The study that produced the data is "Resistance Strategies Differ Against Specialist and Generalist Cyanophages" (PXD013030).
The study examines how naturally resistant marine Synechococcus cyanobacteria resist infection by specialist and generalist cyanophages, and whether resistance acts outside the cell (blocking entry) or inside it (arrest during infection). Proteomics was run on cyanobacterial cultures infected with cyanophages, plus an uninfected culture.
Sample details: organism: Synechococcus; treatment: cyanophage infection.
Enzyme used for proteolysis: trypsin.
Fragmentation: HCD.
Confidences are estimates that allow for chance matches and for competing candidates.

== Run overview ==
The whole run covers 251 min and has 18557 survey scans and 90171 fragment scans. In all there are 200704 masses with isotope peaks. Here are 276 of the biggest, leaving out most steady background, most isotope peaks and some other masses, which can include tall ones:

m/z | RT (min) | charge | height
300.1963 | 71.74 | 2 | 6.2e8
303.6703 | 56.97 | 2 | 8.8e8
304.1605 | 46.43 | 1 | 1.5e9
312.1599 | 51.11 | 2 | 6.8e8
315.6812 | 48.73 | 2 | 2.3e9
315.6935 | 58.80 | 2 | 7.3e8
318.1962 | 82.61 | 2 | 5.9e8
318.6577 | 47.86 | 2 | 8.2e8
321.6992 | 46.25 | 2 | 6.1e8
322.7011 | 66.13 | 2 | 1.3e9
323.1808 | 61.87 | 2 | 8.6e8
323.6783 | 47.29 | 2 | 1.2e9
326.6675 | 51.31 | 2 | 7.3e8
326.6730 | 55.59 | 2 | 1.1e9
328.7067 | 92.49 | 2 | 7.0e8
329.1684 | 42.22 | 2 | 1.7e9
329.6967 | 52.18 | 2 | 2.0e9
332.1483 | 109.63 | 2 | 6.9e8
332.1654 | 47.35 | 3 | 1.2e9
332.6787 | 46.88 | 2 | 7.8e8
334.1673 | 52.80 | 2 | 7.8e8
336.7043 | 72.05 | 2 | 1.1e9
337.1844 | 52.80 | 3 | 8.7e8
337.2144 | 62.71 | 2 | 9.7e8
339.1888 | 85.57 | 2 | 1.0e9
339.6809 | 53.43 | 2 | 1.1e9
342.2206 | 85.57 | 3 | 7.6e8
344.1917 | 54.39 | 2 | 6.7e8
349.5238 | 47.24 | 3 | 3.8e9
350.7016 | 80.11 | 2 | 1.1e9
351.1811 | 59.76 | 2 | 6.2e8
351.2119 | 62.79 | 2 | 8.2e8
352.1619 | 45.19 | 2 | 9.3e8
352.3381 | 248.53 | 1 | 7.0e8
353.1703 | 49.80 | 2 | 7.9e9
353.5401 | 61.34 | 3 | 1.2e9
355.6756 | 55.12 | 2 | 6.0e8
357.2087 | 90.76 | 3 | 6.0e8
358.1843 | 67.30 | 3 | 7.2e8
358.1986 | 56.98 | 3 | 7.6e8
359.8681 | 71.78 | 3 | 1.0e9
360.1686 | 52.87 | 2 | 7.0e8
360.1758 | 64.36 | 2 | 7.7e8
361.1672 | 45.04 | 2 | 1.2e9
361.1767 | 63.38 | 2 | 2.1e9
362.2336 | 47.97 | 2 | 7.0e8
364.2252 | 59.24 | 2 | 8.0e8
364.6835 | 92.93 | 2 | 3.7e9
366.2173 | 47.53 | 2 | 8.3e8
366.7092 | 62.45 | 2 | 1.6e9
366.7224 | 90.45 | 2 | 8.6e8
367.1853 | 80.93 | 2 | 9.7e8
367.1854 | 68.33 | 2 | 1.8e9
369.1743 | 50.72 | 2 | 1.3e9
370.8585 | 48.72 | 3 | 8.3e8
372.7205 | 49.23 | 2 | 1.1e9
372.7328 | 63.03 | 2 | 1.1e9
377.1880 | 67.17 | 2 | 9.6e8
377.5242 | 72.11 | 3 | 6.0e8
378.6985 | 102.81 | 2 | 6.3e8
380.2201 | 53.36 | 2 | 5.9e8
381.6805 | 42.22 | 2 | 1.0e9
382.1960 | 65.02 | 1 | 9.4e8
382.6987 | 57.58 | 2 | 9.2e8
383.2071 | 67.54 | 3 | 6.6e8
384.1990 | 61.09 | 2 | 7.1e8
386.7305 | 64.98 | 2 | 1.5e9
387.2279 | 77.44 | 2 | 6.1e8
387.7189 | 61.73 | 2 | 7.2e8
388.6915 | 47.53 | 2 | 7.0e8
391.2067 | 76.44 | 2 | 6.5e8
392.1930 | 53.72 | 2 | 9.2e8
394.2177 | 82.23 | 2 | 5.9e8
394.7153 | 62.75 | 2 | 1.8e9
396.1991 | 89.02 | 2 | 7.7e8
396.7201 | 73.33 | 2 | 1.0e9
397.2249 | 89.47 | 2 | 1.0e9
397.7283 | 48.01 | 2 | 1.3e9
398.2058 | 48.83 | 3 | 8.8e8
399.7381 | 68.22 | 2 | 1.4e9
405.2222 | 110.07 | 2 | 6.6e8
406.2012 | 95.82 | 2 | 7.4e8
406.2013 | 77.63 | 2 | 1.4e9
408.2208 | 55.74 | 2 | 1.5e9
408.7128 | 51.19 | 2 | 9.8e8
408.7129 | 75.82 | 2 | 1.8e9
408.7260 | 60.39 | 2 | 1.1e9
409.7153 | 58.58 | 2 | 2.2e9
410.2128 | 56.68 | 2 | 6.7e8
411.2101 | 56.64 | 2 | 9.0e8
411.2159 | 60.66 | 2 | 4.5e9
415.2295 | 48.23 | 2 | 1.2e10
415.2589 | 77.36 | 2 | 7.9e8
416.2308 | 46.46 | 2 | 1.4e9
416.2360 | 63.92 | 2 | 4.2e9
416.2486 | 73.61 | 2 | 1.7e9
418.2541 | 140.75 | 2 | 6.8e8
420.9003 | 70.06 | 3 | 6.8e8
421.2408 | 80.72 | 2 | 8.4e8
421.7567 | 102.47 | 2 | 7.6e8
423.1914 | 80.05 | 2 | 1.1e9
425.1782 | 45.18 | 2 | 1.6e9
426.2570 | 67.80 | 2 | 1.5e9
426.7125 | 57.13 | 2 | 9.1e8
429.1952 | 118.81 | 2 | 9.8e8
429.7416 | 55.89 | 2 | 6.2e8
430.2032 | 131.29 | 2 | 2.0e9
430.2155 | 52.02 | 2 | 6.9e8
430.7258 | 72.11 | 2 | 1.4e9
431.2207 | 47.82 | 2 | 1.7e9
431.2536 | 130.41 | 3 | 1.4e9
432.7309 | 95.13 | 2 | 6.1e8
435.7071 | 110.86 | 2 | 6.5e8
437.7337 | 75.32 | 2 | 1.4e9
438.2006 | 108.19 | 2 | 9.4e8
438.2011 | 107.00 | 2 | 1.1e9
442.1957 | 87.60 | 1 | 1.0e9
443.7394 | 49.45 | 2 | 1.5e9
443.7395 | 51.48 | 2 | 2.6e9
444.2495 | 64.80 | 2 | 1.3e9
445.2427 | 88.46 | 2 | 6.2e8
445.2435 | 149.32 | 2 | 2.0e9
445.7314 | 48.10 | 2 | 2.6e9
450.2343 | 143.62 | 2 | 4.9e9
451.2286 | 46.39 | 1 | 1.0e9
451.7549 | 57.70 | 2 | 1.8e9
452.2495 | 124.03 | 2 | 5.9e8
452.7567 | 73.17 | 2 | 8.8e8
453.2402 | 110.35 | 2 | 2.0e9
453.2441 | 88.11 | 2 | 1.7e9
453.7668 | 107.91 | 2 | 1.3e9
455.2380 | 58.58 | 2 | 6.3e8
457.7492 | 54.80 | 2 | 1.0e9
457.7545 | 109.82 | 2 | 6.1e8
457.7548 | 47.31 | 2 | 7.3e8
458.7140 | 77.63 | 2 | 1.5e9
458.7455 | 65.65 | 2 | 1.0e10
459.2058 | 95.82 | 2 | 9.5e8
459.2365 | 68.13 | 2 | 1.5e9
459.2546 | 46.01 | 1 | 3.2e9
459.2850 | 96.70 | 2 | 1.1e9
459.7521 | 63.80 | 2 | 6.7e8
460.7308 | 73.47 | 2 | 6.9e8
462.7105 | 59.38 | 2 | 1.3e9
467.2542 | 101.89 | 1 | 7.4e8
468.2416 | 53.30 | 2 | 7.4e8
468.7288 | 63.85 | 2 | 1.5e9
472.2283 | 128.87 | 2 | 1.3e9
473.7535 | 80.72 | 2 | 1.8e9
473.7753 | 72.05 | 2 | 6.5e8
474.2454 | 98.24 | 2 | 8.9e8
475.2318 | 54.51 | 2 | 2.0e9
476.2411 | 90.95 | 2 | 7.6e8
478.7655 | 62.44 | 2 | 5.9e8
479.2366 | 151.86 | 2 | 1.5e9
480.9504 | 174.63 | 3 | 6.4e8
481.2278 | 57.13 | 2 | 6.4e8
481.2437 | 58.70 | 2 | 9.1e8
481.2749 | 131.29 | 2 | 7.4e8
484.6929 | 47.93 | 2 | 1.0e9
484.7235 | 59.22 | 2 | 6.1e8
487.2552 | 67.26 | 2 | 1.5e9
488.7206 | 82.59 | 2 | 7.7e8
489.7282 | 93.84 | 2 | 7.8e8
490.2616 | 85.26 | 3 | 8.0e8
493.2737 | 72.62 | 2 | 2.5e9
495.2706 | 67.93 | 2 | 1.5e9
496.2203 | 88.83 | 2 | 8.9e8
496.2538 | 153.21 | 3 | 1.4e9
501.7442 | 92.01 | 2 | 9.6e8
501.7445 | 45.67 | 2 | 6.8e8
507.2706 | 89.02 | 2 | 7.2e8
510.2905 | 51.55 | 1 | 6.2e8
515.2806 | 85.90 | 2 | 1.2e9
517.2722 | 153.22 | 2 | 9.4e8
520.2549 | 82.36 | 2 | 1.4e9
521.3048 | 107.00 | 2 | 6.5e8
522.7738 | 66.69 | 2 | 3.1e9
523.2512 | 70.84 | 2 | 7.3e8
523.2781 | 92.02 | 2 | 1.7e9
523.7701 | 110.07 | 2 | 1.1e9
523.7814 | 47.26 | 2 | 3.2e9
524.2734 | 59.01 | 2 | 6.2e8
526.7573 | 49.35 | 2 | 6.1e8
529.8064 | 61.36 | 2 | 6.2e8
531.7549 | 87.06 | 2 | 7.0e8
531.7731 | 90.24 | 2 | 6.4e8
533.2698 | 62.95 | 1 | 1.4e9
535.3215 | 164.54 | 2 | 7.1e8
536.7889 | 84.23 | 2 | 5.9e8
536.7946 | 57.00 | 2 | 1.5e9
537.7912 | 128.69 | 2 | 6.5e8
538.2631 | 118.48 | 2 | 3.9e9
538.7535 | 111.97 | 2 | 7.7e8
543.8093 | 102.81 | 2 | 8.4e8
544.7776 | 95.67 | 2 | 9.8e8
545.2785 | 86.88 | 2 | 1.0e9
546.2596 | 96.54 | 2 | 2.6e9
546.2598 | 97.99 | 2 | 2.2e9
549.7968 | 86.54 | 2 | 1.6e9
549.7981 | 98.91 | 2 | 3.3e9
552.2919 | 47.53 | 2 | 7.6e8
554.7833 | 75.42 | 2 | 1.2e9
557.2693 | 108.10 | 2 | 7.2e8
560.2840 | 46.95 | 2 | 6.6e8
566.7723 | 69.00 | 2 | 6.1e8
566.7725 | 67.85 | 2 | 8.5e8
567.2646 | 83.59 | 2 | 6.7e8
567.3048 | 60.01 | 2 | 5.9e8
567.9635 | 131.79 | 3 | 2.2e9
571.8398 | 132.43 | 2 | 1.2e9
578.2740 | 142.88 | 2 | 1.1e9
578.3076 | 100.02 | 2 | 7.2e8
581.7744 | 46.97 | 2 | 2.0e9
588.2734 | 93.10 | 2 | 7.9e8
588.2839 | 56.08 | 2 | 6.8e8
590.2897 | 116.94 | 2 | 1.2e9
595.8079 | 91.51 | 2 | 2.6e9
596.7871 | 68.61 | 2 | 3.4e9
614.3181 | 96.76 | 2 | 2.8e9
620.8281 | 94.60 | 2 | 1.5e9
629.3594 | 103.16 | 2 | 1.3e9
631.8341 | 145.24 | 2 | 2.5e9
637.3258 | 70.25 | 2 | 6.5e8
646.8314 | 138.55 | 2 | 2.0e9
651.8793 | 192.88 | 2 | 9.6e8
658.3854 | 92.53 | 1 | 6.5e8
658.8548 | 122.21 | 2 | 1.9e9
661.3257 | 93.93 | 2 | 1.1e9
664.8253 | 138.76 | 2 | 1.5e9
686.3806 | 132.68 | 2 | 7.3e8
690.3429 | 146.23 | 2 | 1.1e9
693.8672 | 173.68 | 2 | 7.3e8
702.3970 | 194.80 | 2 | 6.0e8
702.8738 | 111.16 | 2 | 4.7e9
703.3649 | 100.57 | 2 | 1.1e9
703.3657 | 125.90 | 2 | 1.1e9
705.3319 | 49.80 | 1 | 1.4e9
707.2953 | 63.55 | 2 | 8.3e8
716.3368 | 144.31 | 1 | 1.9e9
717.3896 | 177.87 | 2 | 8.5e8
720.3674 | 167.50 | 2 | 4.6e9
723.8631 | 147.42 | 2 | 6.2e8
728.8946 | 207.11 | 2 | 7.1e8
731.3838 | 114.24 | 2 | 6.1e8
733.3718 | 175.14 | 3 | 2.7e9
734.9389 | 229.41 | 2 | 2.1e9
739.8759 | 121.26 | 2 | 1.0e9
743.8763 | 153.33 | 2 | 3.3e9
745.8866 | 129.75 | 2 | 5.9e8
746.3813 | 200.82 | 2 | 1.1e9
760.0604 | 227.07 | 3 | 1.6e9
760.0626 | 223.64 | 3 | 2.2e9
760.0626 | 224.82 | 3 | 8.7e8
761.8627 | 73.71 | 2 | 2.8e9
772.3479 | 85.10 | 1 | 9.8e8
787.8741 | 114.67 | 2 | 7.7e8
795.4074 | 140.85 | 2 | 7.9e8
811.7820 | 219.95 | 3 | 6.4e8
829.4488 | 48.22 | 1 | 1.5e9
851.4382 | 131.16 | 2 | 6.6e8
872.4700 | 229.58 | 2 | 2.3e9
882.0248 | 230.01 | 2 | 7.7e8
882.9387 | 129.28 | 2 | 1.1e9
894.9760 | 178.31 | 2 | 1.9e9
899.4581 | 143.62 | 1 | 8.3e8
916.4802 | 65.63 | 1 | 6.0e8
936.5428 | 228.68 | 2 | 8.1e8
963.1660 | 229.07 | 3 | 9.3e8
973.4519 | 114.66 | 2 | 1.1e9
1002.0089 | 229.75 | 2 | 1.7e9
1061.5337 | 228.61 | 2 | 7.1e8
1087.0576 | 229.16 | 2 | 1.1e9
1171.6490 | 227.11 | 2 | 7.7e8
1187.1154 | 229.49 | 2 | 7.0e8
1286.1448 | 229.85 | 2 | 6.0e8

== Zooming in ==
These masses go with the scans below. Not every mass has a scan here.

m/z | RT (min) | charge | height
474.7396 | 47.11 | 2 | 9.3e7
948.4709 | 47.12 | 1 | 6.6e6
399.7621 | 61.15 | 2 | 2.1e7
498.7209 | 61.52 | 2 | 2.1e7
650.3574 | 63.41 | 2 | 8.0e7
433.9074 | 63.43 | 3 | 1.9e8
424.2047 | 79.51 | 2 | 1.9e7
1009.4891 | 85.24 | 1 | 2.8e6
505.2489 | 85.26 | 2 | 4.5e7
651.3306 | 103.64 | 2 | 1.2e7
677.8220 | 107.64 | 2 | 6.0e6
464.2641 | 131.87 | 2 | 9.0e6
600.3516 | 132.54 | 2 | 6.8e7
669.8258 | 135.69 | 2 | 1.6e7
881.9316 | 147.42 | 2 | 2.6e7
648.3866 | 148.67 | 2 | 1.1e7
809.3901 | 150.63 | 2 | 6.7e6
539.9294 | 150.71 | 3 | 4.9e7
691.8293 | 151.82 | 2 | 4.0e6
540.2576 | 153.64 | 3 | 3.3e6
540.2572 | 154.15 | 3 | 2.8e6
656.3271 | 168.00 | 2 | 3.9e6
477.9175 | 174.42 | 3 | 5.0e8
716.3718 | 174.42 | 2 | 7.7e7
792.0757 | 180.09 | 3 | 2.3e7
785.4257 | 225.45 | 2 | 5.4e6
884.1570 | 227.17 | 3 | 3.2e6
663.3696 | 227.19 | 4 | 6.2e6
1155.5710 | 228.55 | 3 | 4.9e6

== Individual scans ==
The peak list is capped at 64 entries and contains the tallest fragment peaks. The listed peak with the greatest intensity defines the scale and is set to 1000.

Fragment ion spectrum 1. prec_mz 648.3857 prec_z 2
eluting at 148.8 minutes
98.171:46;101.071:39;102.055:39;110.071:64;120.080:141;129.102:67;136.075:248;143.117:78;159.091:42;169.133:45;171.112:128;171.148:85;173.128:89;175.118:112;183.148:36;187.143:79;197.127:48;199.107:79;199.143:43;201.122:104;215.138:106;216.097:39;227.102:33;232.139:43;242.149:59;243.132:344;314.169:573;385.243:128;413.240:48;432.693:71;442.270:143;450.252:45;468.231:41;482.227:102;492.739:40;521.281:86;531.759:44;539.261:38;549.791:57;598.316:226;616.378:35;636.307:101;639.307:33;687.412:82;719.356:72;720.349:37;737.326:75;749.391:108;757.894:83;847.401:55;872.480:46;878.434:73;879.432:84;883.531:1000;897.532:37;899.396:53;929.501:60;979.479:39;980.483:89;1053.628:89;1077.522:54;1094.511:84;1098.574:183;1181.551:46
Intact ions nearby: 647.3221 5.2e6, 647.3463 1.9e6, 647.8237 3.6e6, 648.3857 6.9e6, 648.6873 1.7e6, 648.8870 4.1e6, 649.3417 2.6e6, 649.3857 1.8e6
What it could be:
1) LEAVPVATVQLR | 99%
Fragment ions:
ion	m/z
y1	175.118
y5	616.378
y6	687.412
y8	883.531
y8++	442.270
y10	1053.628
b2	243.132
b3	314.169
b4	413.240
a2	215.138
a4	385.243
imm(Q)	101.071
imm(E)	102.055

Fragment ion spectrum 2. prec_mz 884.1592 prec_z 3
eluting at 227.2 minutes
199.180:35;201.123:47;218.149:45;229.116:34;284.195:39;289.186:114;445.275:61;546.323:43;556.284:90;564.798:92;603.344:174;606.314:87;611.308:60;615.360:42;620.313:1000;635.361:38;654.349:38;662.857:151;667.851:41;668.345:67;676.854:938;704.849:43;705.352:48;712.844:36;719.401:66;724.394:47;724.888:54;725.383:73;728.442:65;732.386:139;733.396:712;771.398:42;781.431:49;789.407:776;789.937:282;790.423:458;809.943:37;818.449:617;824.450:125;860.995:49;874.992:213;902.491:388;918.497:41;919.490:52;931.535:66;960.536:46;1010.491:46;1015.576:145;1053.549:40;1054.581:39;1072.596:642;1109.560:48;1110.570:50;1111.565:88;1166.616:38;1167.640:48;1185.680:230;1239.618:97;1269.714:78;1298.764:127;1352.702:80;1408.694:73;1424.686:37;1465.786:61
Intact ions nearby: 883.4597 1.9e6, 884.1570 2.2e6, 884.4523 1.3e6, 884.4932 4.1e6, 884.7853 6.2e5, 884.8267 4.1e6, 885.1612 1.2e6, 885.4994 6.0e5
What it could be:
1) RLGHNFVGTEQILLGLIGEGTGVAAK | 99%
Fragment ions:
ion	m/z
y2	218.149
y3	289.186
y5	445.275
y6	546.323
y7	603.344
y8	732.386
y9	789.407
y10	902.491
y11	1015.576
y12	1072.596
y13	1185.680
y14	1298.764
b6	725.383
b7	824.450
b10	1111.565
b10++	556.284
b11	1239.618
b11++	620.313
b12	1352.702
b12++	676.854
b13	1465.786
b13++	733.396
b14++	789.937
b15++	818.449
b16++	874.992
b17++	931.535
y2-NH3	201.123
y9-H2O	771.398
y12-H2O	1054.581
b11-H2O++	611.308
b12-H2O++	667.851
b12-NH3++	668.345
b13-H2O++	724.394
b13-NH3++	724.888
b14-NH3++	781.431
b15-NH3++	809.943
internal-LLG	284.195

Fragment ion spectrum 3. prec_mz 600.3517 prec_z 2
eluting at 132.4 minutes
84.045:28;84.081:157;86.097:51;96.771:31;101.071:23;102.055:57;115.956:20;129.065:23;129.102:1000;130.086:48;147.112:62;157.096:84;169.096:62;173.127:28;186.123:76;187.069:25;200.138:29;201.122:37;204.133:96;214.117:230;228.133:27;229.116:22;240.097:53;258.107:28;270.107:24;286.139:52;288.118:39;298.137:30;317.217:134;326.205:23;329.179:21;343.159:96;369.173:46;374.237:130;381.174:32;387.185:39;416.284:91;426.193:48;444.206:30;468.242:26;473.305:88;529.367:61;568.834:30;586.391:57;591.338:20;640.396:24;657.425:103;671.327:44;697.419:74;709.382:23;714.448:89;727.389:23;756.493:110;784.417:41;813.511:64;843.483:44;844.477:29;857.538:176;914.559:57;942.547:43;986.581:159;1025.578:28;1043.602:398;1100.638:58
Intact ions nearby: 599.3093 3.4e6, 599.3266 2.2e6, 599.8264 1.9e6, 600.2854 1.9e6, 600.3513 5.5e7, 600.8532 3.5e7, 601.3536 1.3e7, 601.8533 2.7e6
What it could be:
1) (cam)-EVISQLVGAVK | 90%
Fragment ions:
ion	m/z
y1	147.112
y3	317.217
y4	374.237
y5	473.305
y6	586.391
y7	714.448
y9	914.559
b1	187.069
b2	286.139
b6	727.389
y1-H2O	129.102
y1-NH3	130.086
y7-NH3	697.419
b4-H2O	468.242
b6-H2O	709.382
parent-H2O++	591.338
imm(E-H2O)	84.045
imm(K-NH3)	84.081
imm(L/I)	86.097
imm(Q)	101.071
imm(E)	102.055

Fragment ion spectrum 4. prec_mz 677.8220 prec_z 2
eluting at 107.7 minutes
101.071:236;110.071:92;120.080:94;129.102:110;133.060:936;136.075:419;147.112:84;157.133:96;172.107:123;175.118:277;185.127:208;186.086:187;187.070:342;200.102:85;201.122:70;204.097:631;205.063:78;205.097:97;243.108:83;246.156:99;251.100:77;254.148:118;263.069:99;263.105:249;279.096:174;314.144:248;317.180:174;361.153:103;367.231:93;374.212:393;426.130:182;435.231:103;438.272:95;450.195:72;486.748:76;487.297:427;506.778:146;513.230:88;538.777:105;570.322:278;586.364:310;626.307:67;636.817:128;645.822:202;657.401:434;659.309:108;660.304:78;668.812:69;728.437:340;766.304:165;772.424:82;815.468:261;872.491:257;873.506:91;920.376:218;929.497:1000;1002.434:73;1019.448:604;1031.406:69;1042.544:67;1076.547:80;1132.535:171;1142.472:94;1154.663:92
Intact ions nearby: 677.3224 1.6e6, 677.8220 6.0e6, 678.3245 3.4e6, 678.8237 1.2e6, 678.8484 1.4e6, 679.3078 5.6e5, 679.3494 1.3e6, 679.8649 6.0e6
What it could be:
1) YDM(ox)GGSAAVIGAAR | 50%
2) YDM(ox)GGSAAVLGAAR | 50%
The sequence fits with Ile and with Leu.
Fragment ions under the best match:
ion	m/z
y1	175.118
y2	246.156
y4	374.212
y5	487.297
y6	586.364
y7	657.401
y8	728.437
y9	815.468
y10	872.491
y12	1076.547
y12++	538.777
b2	279.096
b3	426.130
y12-CH4SO++	506.778
a2	251.100
parent-CH4SO++	645.822
parent-H2O++	668.812
internal-GAA	200.102
imm(Y)	136.075

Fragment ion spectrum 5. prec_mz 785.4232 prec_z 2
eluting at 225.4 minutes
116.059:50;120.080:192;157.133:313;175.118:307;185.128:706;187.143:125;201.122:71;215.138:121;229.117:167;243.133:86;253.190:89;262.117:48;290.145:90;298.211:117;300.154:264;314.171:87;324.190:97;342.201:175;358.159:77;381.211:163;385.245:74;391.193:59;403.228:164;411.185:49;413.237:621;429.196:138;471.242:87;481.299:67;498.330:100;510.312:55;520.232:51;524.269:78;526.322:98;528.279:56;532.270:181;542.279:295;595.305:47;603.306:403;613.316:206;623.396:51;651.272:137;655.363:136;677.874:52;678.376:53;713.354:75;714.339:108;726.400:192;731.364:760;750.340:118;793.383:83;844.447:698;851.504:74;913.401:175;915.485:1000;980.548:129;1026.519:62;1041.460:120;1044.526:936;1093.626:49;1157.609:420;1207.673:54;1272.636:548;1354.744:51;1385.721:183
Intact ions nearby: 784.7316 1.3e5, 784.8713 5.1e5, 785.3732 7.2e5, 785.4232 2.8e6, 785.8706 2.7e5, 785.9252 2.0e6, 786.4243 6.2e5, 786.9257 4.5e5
What it could be: none found

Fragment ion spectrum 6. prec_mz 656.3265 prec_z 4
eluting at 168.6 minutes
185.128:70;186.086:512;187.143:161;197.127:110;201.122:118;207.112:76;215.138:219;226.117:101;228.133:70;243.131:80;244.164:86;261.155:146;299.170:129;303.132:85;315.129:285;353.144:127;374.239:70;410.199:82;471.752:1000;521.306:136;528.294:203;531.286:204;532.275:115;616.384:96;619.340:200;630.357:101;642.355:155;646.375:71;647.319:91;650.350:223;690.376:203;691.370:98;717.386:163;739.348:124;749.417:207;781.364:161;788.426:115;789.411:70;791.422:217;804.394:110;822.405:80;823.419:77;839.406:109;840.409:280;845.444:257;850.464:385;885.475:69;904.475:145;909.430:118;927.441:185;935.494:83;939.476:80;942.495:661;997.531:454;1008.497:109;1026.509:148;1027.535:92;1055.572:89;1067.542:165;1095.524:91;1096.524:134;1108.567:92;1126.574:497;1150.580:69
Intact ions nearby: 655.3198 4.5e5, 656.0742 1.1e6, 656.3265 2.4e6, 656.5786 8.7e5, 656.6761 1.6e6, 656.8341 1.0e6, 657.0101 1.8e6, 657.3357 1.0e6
What it could be:
1) ELN(deam)QPIIM(ox)HDFITGGFTANTGLSK at M+1 | 45%
2) ELNQ(deam)PIIM(ox)HDFITGGFTANTGLSK at M+1 | 10%
Fragment ions under the best match:
ion	m/z
y6	619.340
y7	690.376
y8	791.422
b2	243.131
a2	215.138

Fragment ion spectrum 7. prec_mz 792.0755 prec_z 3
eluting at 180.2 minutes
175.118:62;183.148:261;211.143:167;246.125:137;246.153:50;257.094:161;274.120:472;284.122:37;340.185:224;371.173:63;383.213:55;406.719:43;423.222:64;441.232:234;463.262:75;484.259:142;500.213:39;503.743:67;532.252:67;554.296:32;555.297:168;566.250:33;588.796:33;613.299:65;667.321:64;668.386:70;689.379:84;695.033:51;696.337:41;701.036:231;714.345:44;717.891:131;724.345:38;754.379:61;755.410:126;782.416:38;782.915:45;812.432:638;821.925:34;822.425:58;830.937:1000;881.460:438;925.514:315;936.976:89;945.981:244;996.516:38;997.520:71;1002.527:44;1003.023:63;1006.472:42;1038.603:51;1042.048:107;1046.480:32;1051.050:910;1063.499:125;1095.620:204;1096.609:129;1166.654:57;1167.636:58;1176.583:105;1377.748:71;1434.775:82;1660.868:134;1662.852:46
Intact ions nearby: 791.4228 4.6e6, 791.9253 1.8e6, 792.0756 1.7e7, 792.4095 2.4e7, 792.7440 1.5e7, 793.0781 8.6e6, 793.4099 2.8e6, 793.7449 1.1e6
What it could be:
1) IC(cam)PIETPEGPNAGLIGSLATHAR | 99%
Fragment ions:
ion	m/z
y1	175.118
y2	246.153
y3	383.213
y5	555.297
y6	668.386
y7	755.410
y8	812.432
y8++	406.719
y9	925.514
y9++	463.262
y10	1038.603
y11	1095.620
y12	1166.654
y14	1377.748
y14++	689.379
y15	1434.775
y15++	717.891
y16++	782.416
y17	1660.868
y17++	830.937
y18++	881.460
y19++	945.981
y20++	1002.527
y21++	1051.050
y21+++	701.036
y22+++	754.379
b2	274.120
b3	371.173
b4	484.259
b5	613.299
b6	714.345
y17-H2O++	821.925
y17-NH3++	822.425
y19-H2O++	936.976
y21-H2O++	1042.048
b6-H2O	696.337
a2	246.125
internal-PI-CO	183.148
internal-PI	211.143
internal-PEG	284.122
internal-PIE	340.185
internal-PIET	441.232
internal-C(cam)PIE	500.213
internal-PEGPNA	566.250
internal-PIETPE	667.321
y16++ M+1	782.915
y20++ M+1	1003.023

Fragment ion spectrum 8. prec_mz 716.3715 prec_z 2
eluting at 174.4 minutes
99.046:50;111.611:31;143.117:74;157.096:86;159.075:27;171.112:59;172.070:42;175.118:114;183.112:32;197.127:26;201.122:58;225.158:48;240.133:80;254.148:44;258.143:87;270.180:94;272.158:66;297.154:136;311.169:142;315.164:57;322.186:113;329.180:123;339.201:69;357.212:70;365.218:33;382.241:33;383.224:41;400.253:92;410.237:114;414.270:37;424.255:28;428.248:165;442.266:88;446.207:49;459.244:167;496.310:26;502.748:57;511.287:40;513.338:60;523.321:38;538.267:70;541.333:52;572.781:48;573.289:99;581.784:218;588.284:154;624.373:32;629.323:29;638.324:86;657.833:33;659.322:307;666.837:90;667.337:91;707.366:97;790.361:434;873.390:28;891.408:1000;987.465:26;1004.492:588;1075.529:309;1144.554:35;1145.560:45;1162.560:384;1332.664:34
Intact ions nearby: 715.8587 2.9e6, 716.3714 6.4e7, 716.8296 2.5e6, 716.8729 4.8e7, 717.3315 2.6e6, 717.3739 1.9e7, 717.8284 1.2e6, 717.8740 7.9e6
What it could be:
1) VGLSALTMAEHFR | 99%
Fragment ions:
ion	m/z
y1	175.118
y2	322.186
y3	459.244
y4	588.284
y5	659.322
y6	790.361
y7	891.408
y7++	446.207
y8	1004.492
y8++	502.748
y9	1075.529
y9++	538.267
y10	1162.560
y10++	581.784
y11++	638.324
y12	1332.664
y12++	666.837
b2	157.096
b3	270.180
b4	357.212
b5	428.248
b6	541.333
y7-H2O	873.390
y8-NH3	987.465
y10-H2O	1144.554
y10-H2O++	572.781
y12-H2O++	657.833
b4-H2O	339.201
b5-H2O	410.237
b6-H2O	523.321
b7-H2O	624.373
a5	400.253
a6	513.338
parent-H2O++	707.366
internal-GL-CO	143.117
internal-SA	159.075
internal-GL	171.112
internal-LS-H2O	183.112
internal-LS	201.122
internal-GLS-H2O	240.133
internal-LSA-H2O	254.148
internal-GLS	258.143
internal-LSA	272.158
internal-GLSA	329.180
y12++ M+1	667.337
y10-H2O M+1	1145.560

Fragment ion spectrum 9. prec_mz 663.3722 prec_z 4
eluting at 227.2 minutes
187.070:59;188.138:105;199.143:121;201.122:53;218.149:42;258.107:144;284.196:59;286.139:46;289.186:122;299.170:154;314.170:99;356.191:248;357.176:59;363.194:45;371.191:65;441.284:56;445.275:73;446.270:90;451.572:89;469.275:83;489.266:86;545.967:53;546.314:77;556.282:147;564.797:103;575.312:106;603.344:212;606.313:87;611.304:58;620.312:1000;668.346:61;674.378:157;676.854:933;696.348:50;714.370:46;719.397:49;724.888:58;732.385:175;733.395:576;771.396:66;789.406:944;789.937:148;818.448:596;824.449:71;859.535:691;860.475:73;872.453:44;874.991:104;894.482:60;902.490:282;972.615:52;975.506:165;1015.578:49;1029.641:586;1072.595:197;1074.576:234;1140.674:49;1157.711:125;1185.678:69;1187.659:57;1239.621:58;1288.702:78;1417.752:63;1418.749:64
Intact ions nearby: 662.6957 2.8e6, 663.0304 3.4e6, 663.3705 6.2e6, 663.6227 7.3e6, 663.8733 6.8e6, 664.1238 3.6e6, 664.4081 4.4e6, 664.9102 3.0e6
The same neutral mass as scan 2, at another charge and at about the same time. Recurring here: that scan's y5, y7, y8, y9, y10, y11, y12 and y13.
What it could be:
1) RLGHNFVGTEQILLGLIGEGTGVAAK | 99%
Fragment ions:
ion	m/z
y2	218.149
y3	289.186
y5	445.275
y7	603.344
y8	732.385
y9	789.406
y10	902.490
y11	1015.578
y12	1072.595
y13	1185.678
b6++	363.194
b7	824.449
b10++	556.282
b10+++	371.191
b11	1239.621
b11++	620.312
b12++	676.854
b12+++	451.572
b13++	733.395
b13+++	489.266
b14++	789.937
b15++	818.448
b15+++	545.967
b16++	874.991
y2-NH3	201.122
y8-H2O	714.370
y9-H2O	771.396
b11-H2O++	611.304
b12-NH3++	668.346
b13-NH3++	724.888
internal-GE	187.070
internal-EQ	258.107
internal-LLG	284.196
internal-GVAA	299.170
internal-IGEG	357.176

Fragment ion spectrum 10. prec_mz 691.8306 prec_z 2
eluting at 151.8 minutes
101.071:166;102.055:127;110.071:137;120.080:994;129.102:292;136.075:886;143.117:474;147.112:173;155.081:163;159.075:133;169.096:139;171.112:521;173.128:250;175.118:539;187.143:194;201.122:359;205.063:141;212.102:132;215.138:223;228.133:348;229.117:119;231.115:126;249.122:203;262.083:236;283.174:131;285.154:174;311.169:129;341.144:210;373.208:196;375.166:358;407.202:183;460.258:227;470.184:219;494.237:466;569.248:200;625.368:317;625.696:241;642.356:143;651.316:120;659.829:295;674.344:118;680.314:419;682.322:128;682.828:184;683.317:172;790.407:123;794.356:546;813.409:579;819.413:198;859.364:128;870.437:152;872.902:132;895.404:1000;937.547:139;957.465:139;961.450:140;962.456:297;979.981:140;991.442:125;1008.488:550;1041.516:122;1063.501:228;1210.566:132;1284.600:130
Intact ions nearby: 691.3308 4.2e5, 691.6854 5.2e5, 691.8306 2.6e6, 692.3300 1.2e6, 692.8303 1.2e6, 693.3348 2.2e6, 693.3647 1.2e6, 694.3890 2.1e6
What it could be:
1) LGGM(ox)LTNWSTMR | 99%
Fragment ions:
ion	m/z
y1	175.118
y3	407.202
y4	494.237
y5	680.314
y6	794.356
y7	895.404
y8	1008.488
b2	171.112
b3	228.133
b4	375.166
b4-CH4SO	311.169
a2	143.117
parent-CH4SO++	659.829
parent-H2O++	682.828
parent-NH3++	683.317
internal-GGM(ox)	262.083

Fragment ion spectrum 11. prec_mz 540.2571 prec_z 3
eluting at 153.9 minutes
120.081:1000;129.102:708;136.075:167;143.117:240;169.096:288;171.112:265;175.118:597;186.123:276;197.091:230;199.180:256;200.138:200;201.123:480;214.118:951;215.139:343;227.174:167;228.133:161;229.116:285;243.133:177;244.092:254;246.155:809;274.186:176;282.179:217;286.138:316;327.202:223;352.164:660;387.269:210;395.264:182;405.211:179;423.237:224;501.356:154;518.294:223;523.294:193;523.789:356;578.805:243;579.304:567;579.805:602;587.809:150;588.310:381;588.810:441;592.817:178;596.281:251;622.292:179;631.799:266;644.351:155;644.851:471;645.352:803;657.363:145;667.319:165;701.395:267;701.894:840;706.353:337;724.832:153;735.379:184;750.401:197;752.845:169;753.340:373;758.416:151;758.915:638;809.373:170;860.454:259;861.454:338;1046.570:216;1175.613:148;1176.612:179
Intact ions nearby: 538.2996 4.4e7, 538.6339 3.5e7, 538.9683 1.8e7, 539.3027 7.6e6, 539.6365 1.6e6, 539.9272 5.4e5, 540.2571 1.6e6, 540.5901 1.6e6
What it could be:
1) LGDAAFDGHLNFN(deam)AR | 90%
2) LGDAAFDGHLN(deam)FNAR | 10%
Same sequence; the site is what is uncertain.
Fragment ions under the best match:
ion	m/z
y1	175.118
y2	246.155
y5	622.292
y6	735.379
y10++	596.281
y11++	631.799
y12++	667.319
y13++	724.832
y14++	753.340
b2	171.112
b3	286.138
a2	143.117
internal-GDA	244.092
imm(F)	120.081

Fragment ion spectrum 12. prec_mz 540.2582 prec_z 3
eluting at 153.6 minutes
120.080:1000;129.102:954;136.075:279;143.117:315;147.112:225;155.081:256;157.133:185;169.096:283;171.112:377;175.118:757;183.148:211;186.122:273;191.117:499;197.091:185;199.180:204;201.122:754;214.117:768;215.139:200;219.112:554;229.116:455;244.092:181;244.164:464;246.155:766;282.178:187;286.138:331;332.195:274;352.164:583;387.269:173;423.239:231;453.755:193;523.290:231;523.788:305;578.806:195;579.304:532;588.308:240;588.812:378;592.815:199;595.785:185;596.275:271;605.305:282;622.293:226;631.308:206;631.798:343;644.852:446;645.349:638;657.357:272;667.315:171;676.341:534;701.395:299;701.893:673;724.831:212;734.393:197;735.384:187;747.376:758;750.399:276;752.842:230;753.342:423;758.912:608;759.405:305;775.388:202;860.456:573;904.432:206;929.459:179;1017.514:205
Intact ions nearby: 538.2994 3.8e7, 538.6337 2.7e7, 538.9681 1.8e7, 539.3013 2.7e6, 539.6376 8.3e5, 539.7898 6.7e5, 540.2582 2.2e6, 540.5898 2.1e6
The same precursor as scan 11 and at about the same time. Recurring here: scan 11's y2, y5, y6, y10++, y11++, y12++, y13++ and y14++.
What it could be:
1) LGDAAFDGHLNFN(deam)AR | 90%
2) LGDAAFDGHLN(deam)FNAR | 10%
Same sequence; the site is what is uncertain.
Fragment ions under the best match:
ion	m/z
y1	175.118
y2	246.155
y5	622.293
y6	735.384
y8	929.459
y10++	596.275
y11++	631.798
y12++	667.315
y13++	724.831
y14++	753.342
b2	171.112
b3	286.138
a2	143.117
internal-GDA	244.092
imm(F)	120.080

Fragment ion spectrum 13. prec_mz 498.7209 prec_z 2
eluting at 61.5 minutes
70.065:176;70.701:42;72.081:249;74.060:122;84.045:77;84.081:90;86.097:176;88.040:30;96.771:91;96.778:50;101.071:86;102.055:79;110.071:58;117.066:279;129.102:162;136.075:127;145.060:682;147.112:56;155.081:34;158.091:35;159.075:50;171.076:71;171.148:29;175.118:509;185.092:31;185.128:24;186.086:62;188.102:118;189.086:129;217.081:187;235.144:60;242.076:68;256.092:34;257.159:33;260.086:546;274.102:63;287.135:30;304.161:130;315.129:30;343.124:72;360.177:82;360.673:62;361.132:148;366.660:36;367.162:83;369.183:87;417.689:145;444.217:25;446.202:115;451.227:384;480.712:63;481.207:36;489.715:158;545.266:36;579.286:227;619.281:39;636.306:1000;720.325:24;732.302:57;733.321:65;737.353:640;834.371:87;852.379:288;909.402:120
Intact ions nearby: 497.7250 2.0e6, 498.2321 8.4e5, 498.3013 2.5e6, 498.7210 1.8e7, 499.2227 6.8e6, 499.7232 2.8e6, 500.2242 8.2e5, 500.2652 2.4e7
What it could be:
1) SGDTGQFER | 99%
Fragment ions:
ion	m/z
y1	175.118
y2	304.161
y3	451.227
y4	579.286
y5	636.306
y6	737.353
y6++	369.183
y7	852.379
y8	909.402
b2	145.060
b3	260.086
b4	361.132
y1-NH3	158.091
y2-NH3	287.135
y5-NH3	619.281
y6-NH3	720.325
y6-H2O++	360.177
y7-H2O	834.371
y7-H2O++	417.689
y8-H2O++	446.202
b3-H2O	242.076
b4-H2O	343.124
a2	117.066
parent-H2O++	489.715
internal-TG	159.075
internal-GQ	186.086
internal-DT-CO	189.086
internal-DT	217.081
internal-GDT-H2O	256.092
internal-GDT	274.102
imm(T)	74.060
imm(E-H2O)	84.045
imm(D)	88.040
imm(Q)	101.071
imm(E)	102.055

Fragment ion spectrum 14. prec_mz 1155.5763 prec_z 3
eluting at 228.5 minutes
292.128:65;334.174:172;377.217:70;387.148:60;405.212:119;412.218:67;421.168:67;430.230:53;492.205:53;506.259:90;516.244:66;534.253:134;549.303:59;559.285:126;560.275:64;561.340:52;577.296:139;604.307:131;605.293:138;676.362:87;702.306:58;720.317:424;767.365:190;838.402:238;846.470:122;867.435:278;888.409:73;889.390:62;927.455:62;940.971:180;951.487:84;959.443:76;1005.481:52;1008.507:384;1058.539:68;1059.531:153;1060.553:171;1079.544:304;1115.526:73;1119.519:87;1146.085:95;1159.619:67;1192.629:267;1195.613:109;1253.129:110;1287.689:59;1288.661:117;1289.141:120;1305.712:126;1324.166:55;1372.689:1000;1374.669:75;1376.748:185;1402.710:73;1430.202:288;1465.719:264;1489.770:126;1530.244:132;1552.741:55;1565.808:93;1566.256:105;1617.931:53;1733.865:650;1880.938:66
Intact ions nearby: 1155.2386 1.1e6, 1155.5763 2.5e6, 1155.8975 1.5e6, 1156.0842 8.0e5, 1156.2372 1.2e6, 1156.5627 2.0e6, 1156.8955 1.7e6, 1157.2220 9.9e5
What it could be:
1) DMVQNHILQLLALTAMDPPN(deam)SLDADSLRNEK at M+1 | 25%
2) DMVQNHILQLLALTAMDPPNSLDADSLRN(deam)EK at M+1 | 20%
3) DMVQNHILQLLALTAMDPPNSLDADSLRNEK at M+2 | 10%
Deamidation and a 13C precursor both add about 1 Da.
Fragment ions under the best match:
ion	m/z
b7	838.402
b8	951.487
b9	1079.544
b10	1192.629
b11	1305.712
b12	1376.748
b11-H2O	1287.689

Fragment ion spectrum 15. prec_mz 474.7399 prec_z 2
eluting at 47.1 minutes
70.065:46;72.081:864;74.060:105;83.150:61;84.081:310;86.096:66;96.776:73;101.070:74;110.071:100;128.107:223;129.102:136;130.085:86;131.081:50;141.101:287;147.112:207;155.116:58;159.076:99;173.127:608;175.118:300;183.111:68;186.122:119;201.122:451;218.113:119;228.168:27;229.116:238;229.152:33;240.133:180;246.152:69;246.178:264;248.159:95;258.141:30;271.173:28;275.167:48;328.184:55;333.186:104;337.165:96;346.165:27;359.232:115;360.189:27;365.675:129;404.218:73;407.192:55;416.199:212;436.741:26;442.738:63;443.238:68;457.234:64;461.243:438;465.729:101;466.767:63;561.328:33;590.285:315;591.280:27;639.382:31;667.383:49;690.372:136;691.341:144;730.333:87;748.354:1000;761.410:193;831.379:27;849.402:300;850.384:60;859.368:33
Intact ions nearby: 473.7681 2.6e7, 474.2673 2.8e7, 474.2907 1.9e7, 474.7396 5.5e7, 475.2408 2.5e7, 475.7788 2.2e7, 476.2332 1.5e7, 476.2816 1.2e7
What it could be:
1) VTGTEGASAR | 99%
Fragment ions:
ion	m/z
y1	175.118
y2	246.152
y3	333.186
y4	404.218
y5	461.243
y6	590.285
y7	691.341
y7++	346.165
y8	748.354
y9	849.402
b2	201.122
b3	258.141
y5-H2O	443.238
y7-H2O++	337.165
y8-H2O++	365.675
y9-H2O++	416.199
b2-H2O	183.111
b3-H2O	240.133
a2	173.127
parent-H2O++	465.729
internal-TG-CO	131.081
internal-TG	159.076
imm(V)	72.081
imm(T)	74.060

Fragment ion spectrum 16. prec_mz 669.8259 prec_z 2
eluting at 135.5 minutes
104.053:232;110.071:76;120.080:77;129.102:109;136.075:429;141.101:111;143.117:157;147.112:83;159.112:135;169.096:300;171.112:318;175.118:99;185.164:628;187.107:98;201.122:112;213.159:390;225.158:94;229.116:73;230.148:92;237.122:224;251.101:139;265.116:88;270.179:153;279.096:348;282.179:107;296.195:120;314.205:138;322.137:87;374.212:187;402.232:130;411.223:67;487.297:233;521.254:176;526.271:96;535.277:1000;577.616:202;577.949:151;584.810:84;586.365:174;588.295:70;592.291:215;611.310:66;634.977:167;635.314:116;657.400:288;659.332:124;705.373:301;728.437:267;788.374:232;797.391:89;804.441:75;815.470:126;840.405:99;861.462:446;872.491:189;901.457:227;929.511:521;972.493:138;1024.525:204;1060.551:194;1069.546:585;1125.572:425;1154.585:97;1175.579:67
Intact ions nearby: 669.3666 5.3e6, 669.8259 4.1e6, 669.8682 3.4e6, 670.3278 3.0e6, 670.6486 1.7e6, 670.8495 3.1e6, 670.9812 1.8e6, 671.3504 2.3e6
What it could be:
1) YDMGGSAAVIGAAR | 50%
2) YDMGGSAAVLGAAR | 50%
The sequence fits with Ile and with Leu.
Fragment ions under the best match:
ion	m/z
y1	175.118
y4	374.212
y5	487.297
y6	586.365
y7	657.400
y8	728.437
y9	815.470
y10	872.491
y11	929.511
y12	1060.551
y13	1175.579
y13++	588.295
b2	279.096
a2	251.101
internal-VIG	270.179
imm(M)	104.053
imm(Y)	136.075

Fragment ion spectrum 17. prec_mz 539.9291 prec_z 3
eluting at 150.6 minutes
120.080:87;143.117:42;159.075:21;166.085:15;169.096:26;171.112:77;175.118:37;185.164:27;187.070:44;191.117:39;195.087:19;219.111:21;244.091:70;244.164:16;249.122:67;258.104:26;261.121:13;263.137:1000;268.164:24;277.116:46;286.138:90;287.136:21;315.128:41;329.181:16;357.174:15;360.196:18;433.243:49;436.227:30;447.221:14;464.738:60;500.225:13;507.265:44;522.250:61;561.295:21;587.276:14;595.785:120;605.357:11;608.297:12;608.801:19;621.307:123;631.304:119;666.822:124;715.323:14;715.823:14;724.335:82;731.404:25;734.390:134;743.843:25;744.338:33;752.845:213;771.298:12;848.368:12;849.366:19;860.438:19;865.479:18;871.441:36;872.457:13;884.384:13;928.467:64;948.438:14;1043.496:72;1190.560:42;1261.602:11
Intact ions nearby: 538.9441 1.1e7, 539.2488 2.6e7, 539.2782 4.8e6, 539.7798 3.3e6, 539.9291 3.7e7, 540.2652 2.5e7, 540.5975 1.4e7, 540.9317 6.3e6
Compared with scan 11, the neutral mass is about 0.98 Da lighter. The peaks in common include scan 11's b2, b3 and y1. Shifted by that mass, divided by the ion's charge: scan 11's y5 to 621.307, y6 to 734.390, y10++ to 595.785, y11++ to 631.304, y12++ to 666.822.
What it could be:
1) LGDAAFDGHLNFNAR | 99%
Fragment ions:
ion	m/z
y1	175.118
y3	360.196
y4	507.265
y5	621.307
y6	734.390
y7	871.441
y7++	436.227
y8	928.467
y8++	464.738
y9	1043.496
y9++	522.250
y10	1190.560
y10++	595.785
y11	1261.602
y11++	631.304
y12++	666.822
y13++	724.335
y14++	752.845
b2	171.112
b3	286.138
b4	357.174
b9	884.384
y10-NH3++	587.276
y13-H2O++	715.323
y13-NH3++	715.823
y14-H2O++	743.843
y14-NH3++	744.338
a2	143.117
a4	329.181
internal-DA-CO	159.075
internal-DA	187.070
internal-AF-CO	191.117
internal-GH	195.087
internal-AF	219.111
internal-GDA	244.091
internal-DAA	258.104
internal-GDAA	315.128
imm(F)	120.080

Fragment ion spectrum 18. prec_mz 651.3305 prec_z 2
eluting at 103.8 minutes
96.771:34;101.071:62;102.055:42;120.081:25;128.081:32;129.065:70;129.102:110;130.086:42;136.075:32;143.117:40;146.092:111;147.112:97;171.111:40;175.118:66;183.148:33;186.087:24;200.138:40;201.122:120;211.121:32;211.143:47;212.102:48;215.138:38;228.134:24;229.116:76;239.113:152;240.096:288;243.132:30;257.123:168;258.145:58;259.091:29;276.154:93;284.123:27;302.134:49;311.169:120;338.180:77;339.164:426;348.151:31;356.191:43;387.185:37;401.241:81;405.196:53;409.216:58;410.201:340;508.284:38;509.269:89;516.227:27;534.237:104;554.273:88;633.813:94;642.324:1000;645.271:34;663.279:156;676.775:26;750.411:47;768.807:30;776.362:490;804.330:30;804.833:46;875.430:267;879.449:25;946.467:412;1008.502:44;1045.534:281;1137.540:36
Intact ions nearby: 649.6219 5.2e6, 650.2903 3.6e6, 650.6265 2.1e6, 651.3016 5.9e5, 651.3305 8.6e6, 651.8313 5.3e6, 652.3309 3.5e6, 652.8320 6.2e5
What it could be:
1) QQVAVLEEEEK | 99%
Fragment ions:
ion	m/z
y1	147.112
y2	276.154
y3	405.196
y4	534.237
y5	663.279
y6	776.362
y7	875.430
y8	946.467
y9	1045.534
b2	257.123
b3	356.191
y1-H2O	129.102
y1-NH3	130.086
y2-H2O	258.145
y3-H2O	387.185
y4-H2O	516.227
y5-H2O	645.271
b2-H2O	239.113
b2-NH3	240.096
b3-H2O	338.180
b3-NH3	339.164
b4-H2O	409.216
b4-NH3	410.201
b5-H2O	508.284
b5-NH3	509.269
b7-H2O	750.411
b8-H2O	879.449
b9-H2O	1008.502
b10-H2O	1137.540
a1	101.071
parent-H2O++	642.324
internal-VA-CO	143.117
internal-VA	171.111
internal-QV-CO	200.138
internal-LE-CO	215.138
internal-QV	228.134
internal-LE	243.132
internal-EE	259.091
imm(E)	102.055

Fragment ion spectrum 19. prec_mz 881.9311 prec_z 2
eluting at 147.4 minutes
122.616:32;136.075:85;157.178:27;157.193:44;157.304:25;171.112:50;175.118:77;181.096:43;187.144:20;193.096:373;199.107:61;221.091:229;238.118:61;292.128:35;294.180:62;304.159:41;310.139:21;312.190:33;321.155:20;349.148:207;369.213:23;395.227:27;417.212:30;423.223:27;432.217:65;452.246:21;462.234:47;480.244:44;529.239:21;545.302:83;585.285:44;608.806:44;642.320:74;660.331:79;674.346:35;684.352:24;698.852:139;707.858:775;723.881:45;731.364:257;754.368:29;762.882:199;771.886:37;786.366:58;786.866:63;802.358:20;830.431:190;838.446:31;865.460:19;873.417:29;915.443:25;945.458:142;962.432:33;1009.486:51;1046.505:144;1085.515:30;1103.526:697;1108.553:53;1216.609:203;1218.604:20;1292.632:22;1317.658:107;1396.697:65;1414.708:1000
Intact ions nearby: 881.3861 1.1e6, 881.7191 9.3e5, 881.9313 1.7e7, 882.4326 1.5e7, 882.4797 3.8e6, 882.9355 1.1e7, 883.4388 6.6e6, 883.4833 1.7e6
What it could be:
1) GYQPTLGTDVGELQER | 99%
Fragment ions:
ion	m/z
y1	175.118
y2	304.159
y3	432.217
y4	545.302
y5	674.346
y6	731.364
y7	830.431
y8	945.458
y9	1046.505
y10	1103.526
y11	1216.609
y11++	608.806
y12	1317.658
y13	1414.708
y13++	707.858
y14++	771.886
b2	221.091
b3	349.148
b6	660.331
y10-H2O	1085.515
y13-H2O	1396.697
y13-H2O++	698.852
y14-H2O++	762.882
b5-H2O	529.239
b6-H2O	642.320
a2	193.096
a3	321.155
parent-NH3++	873.417
internal-LG	171.112
internal-PT-H2O	181.096
internal-PT	199.107
internal-YQ	292.128
internal-PTL-H2O	294.180
internal-PTL	312.190
internal-PTLG	369.213
internal-PTLGTD	585.285
imm(Y)	136.075

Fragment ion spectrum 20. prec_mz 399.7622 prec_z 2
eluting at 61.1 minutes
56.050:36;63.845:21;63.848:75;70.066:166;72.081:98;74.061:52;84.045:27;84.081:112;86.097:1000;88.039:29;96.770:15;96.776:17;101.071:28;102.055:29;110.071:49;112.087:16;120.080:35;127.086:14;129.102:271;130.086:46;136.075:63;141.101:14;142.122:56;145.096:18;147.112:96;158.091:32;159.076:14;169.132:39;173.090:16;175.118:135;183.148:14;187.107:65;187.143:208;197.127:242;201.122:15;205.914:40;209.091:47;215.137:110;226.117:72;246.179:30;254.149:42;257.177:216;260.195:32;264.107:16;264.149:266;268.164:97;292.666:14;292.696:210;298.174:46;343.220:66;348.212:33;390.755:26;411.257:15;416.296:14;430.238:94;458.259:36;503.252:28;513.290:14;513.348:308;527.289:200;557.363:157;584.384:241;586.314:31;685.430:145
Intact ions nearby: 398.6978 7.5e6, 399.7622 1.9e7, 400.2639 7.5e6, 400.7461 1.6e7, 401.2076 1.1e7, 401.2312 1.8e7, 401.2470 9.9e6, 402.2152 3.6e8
What it could be:
1) LTAPLKR | 95%
Fragment ions:
ion	m/z
y1	175.118
y3	416.296
y4	513.348
y4++	257.177
y5	584.384
y5++	292.696
y6	685.430
y6++	343.220
b2	215.137
y1-NH3	158.091
b2-H2O	197.127
b3-H2O	268.164
a2	187.143
parent-H2O++	390.755
internal-TA-CO	145.096
internal-TA	173.090
imm(P)	70.066
imm(T)	74.061
imm(K-NH3)	84.081
imm(L/I)	86.097
imm(R-NH3)	112.087

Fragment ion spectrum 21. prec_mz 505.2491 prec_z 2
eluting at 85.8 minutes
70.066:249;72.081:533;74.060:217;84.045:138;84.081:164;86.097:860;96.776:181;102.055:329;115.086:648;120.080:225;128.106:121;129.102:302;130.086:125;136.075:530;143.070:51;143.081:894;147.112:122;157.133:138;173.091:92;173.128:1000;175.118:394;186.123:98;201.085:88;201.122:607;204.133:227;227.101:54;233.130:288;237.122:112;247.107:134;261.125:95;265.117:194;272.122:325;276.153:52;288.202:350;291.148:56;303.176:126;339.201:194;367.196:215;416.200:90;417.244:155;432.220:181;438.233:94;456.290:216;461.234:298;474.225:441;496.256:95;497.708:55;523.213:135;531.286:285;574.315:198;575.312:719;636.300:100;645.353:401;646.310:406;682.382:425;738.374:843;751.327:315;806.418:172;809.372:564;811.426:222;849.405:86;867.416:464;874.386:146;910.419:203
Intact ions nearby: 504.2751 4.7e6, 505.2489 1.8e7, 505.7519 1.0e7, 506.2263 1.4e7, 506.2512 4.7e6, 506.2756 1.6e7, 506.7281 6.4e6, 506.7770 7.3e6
What it could be:
1) AAEYASEIR | 99%
Fragment ions:
ion	m/z
y1	175.118
y2	288.202
y3	417.244
y5	575.312
y6	738.374
y7	867.416
b2	143.081
b3	272.122
y7-H2O	849.405
a2	115.086
imm(E-H2O)	84.045
imm(L/I)	86.097
imm(E)	102.055
imm(Y)	136.075

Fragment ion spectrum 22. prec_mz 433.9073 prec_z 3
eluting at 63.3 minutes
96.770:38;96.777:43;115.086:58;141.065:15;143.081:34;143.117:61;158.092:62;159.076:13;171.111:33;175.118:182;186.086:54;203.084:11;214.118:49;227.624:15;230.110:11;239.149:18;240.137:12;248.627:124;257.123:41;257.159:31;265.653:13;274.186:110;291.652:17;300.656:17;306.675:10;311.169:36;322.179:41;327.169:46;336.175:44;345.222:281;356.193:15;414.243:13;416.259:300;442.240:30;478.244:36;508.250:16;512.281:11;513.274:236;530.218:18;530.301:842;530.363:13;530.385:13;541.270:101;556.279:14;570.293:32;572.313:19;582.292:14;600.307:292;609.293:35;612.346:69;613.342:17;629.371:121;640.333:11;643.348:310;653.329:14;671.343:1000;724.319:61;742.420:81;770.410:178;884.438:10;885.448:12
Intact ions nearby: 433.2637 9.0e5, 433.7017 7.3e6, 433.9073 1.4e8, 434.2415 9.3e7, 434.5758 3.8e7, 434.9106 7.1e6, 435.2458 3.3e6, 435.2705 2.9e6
What it could be:
1) VRGETGAVNAAVR | 99%
Fragment ions:
ion	m/z
y1	175.118
y2	274.186
y3	345.222
y4	416.259
y5	530.301
y5++	265.653
y6	629.371
b4	442.240
b6	600.307
b6++	300.656
b7	671.343
b7++	336.175
b8	770.410
b10++	478.244
y1-NH3	158.092
y2-NH3	257.159
y5-NH3	513.274
y6-NH3	612.346
y6-NH3++	306.675
b2-NH3	239.149
b6-H2O	582.292
b6-H2O++	291.652
b7-H2O	653.329
b7-H2O++	327.169
a4	414.243
a6	572.313
a7	643.348
a8	742.420
internal-AA-CO	115.086
internal-TG-H2O	141.065
internal-AA	143.081
internal-AV-CO	143.117
internal-TG	159.076
internal-AV	171.111
internal-NA	186.086
internal-VN	214.118
internal-TGA	230.110
internal-NAA	257.123
internal-AVNA	356.193

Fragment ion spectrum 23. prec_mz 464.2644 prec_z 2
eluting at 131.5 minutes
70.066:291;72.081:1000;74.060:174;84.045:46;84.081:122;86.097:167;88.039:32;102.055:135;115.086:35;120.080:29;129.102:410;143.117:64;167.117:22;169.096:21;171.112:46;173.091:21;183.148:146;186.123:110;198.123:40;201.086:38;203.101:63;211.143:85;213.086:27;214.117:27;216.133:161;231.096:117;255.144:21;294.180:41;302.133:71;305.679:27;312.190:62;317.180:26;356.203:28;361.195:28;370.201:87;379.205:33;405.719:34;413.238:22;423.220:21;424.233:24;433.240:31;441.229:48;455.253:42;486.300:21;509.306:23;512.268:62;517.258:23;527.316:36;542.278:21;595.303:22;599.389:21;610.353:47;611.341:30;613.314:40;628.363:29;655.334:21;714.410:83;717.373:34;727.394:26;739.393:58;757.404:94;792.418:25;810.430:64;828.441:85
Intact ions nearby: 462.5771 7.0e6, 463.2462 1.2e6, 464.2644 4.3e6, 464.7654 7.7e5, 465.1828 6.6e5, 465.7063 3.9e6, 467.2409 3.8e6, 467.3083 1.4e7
What it could be:
1) NVDITIPR | 40%
2) NVDLTIPR | 40%
The sequence fits with Ile and with Leu.
Fragment ions under the best match:
ion	m/z
y4	486.300
y5	599.389
y6	714.410
b2	214.117
y2-NH3	255.144
a2	186.123
parent-H2O++	455.253
internal-TIP-H2O	294.180
internal-TIP	312.190
imm(P)	70.066
imm(V)	72.081
imm(T)	74.060
imm(L/I)	86.097
imm(D)	88.039

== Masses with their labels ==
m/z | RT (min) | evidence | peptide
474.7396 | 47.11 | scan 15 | VTGTEGASAR
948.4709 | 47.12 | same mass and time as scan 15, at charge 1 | VTGTEGASAR
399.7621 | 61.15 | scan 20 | LTAPLKR
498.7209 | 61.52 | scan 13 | SGDTGQFER
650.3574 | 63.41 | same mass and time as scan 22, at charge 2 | VRGETGAVNAAVR
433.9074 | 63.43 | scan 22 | VRGETGAVNAAVR
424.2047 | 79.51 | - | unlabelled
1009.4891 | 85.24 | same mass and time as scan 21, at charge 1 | AAEYASEIR
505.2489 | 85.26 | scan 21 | AAEYASEIR
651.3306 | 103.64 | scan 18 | QQVAVLEEEEK
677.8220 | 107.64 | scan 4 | YDM(ox)GGSAAVIGAAR (I or L uncertain)
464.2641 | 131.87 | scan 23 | NVDITIPR (I or L uncertain)
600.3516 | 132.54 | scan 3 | (cam)-EVISQLVGAVK
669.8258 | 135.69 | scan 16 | YDMGGSAAVIGAAR (I or L uncertain)
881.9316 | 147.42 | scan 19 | GYQPTLGTDVGELQER
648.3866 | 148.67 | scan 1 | LEAVPVATVQLR
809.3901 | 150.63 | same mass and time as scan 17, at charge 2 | LGDAAFDGHLNFNAR
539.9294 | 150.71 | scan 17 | LGDAAFDGHLNFNAR
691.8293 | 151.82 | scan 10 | LGGM(ox)LTNWSTMR
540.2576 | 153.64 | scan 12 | LGDAAFDGHLNFN(deam)AR (site uncertain)
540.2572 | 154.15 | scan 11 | LGDAAFDGHLNFN(deam)AR (site uncertain)
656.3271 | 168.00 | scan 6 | ELN(deam)QPIIM(ox)HDFITGGFTANTGLSK at M+1 (only a guess)
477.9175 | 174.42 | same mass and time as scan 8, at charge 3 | VGLSALTMAEHFR
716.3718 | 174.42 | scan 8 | VGLSALTMAEHFR
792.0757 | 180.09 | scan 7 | IC(cam)PIETPEGPNAGLIGSLATHAR
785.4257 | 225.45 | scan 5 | unlabelled
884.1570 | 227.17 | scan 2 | RLGHNFVGTEQILLGLIGEGTGVAAK
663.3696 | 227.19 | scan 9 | RLGHNFVGTEQILLGLIGEGTGVAAK
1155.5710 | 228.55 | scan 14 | DMVQNHILQLLALTAMDPPN(deam)SLDADSLRNEK at M+1 (only a guess)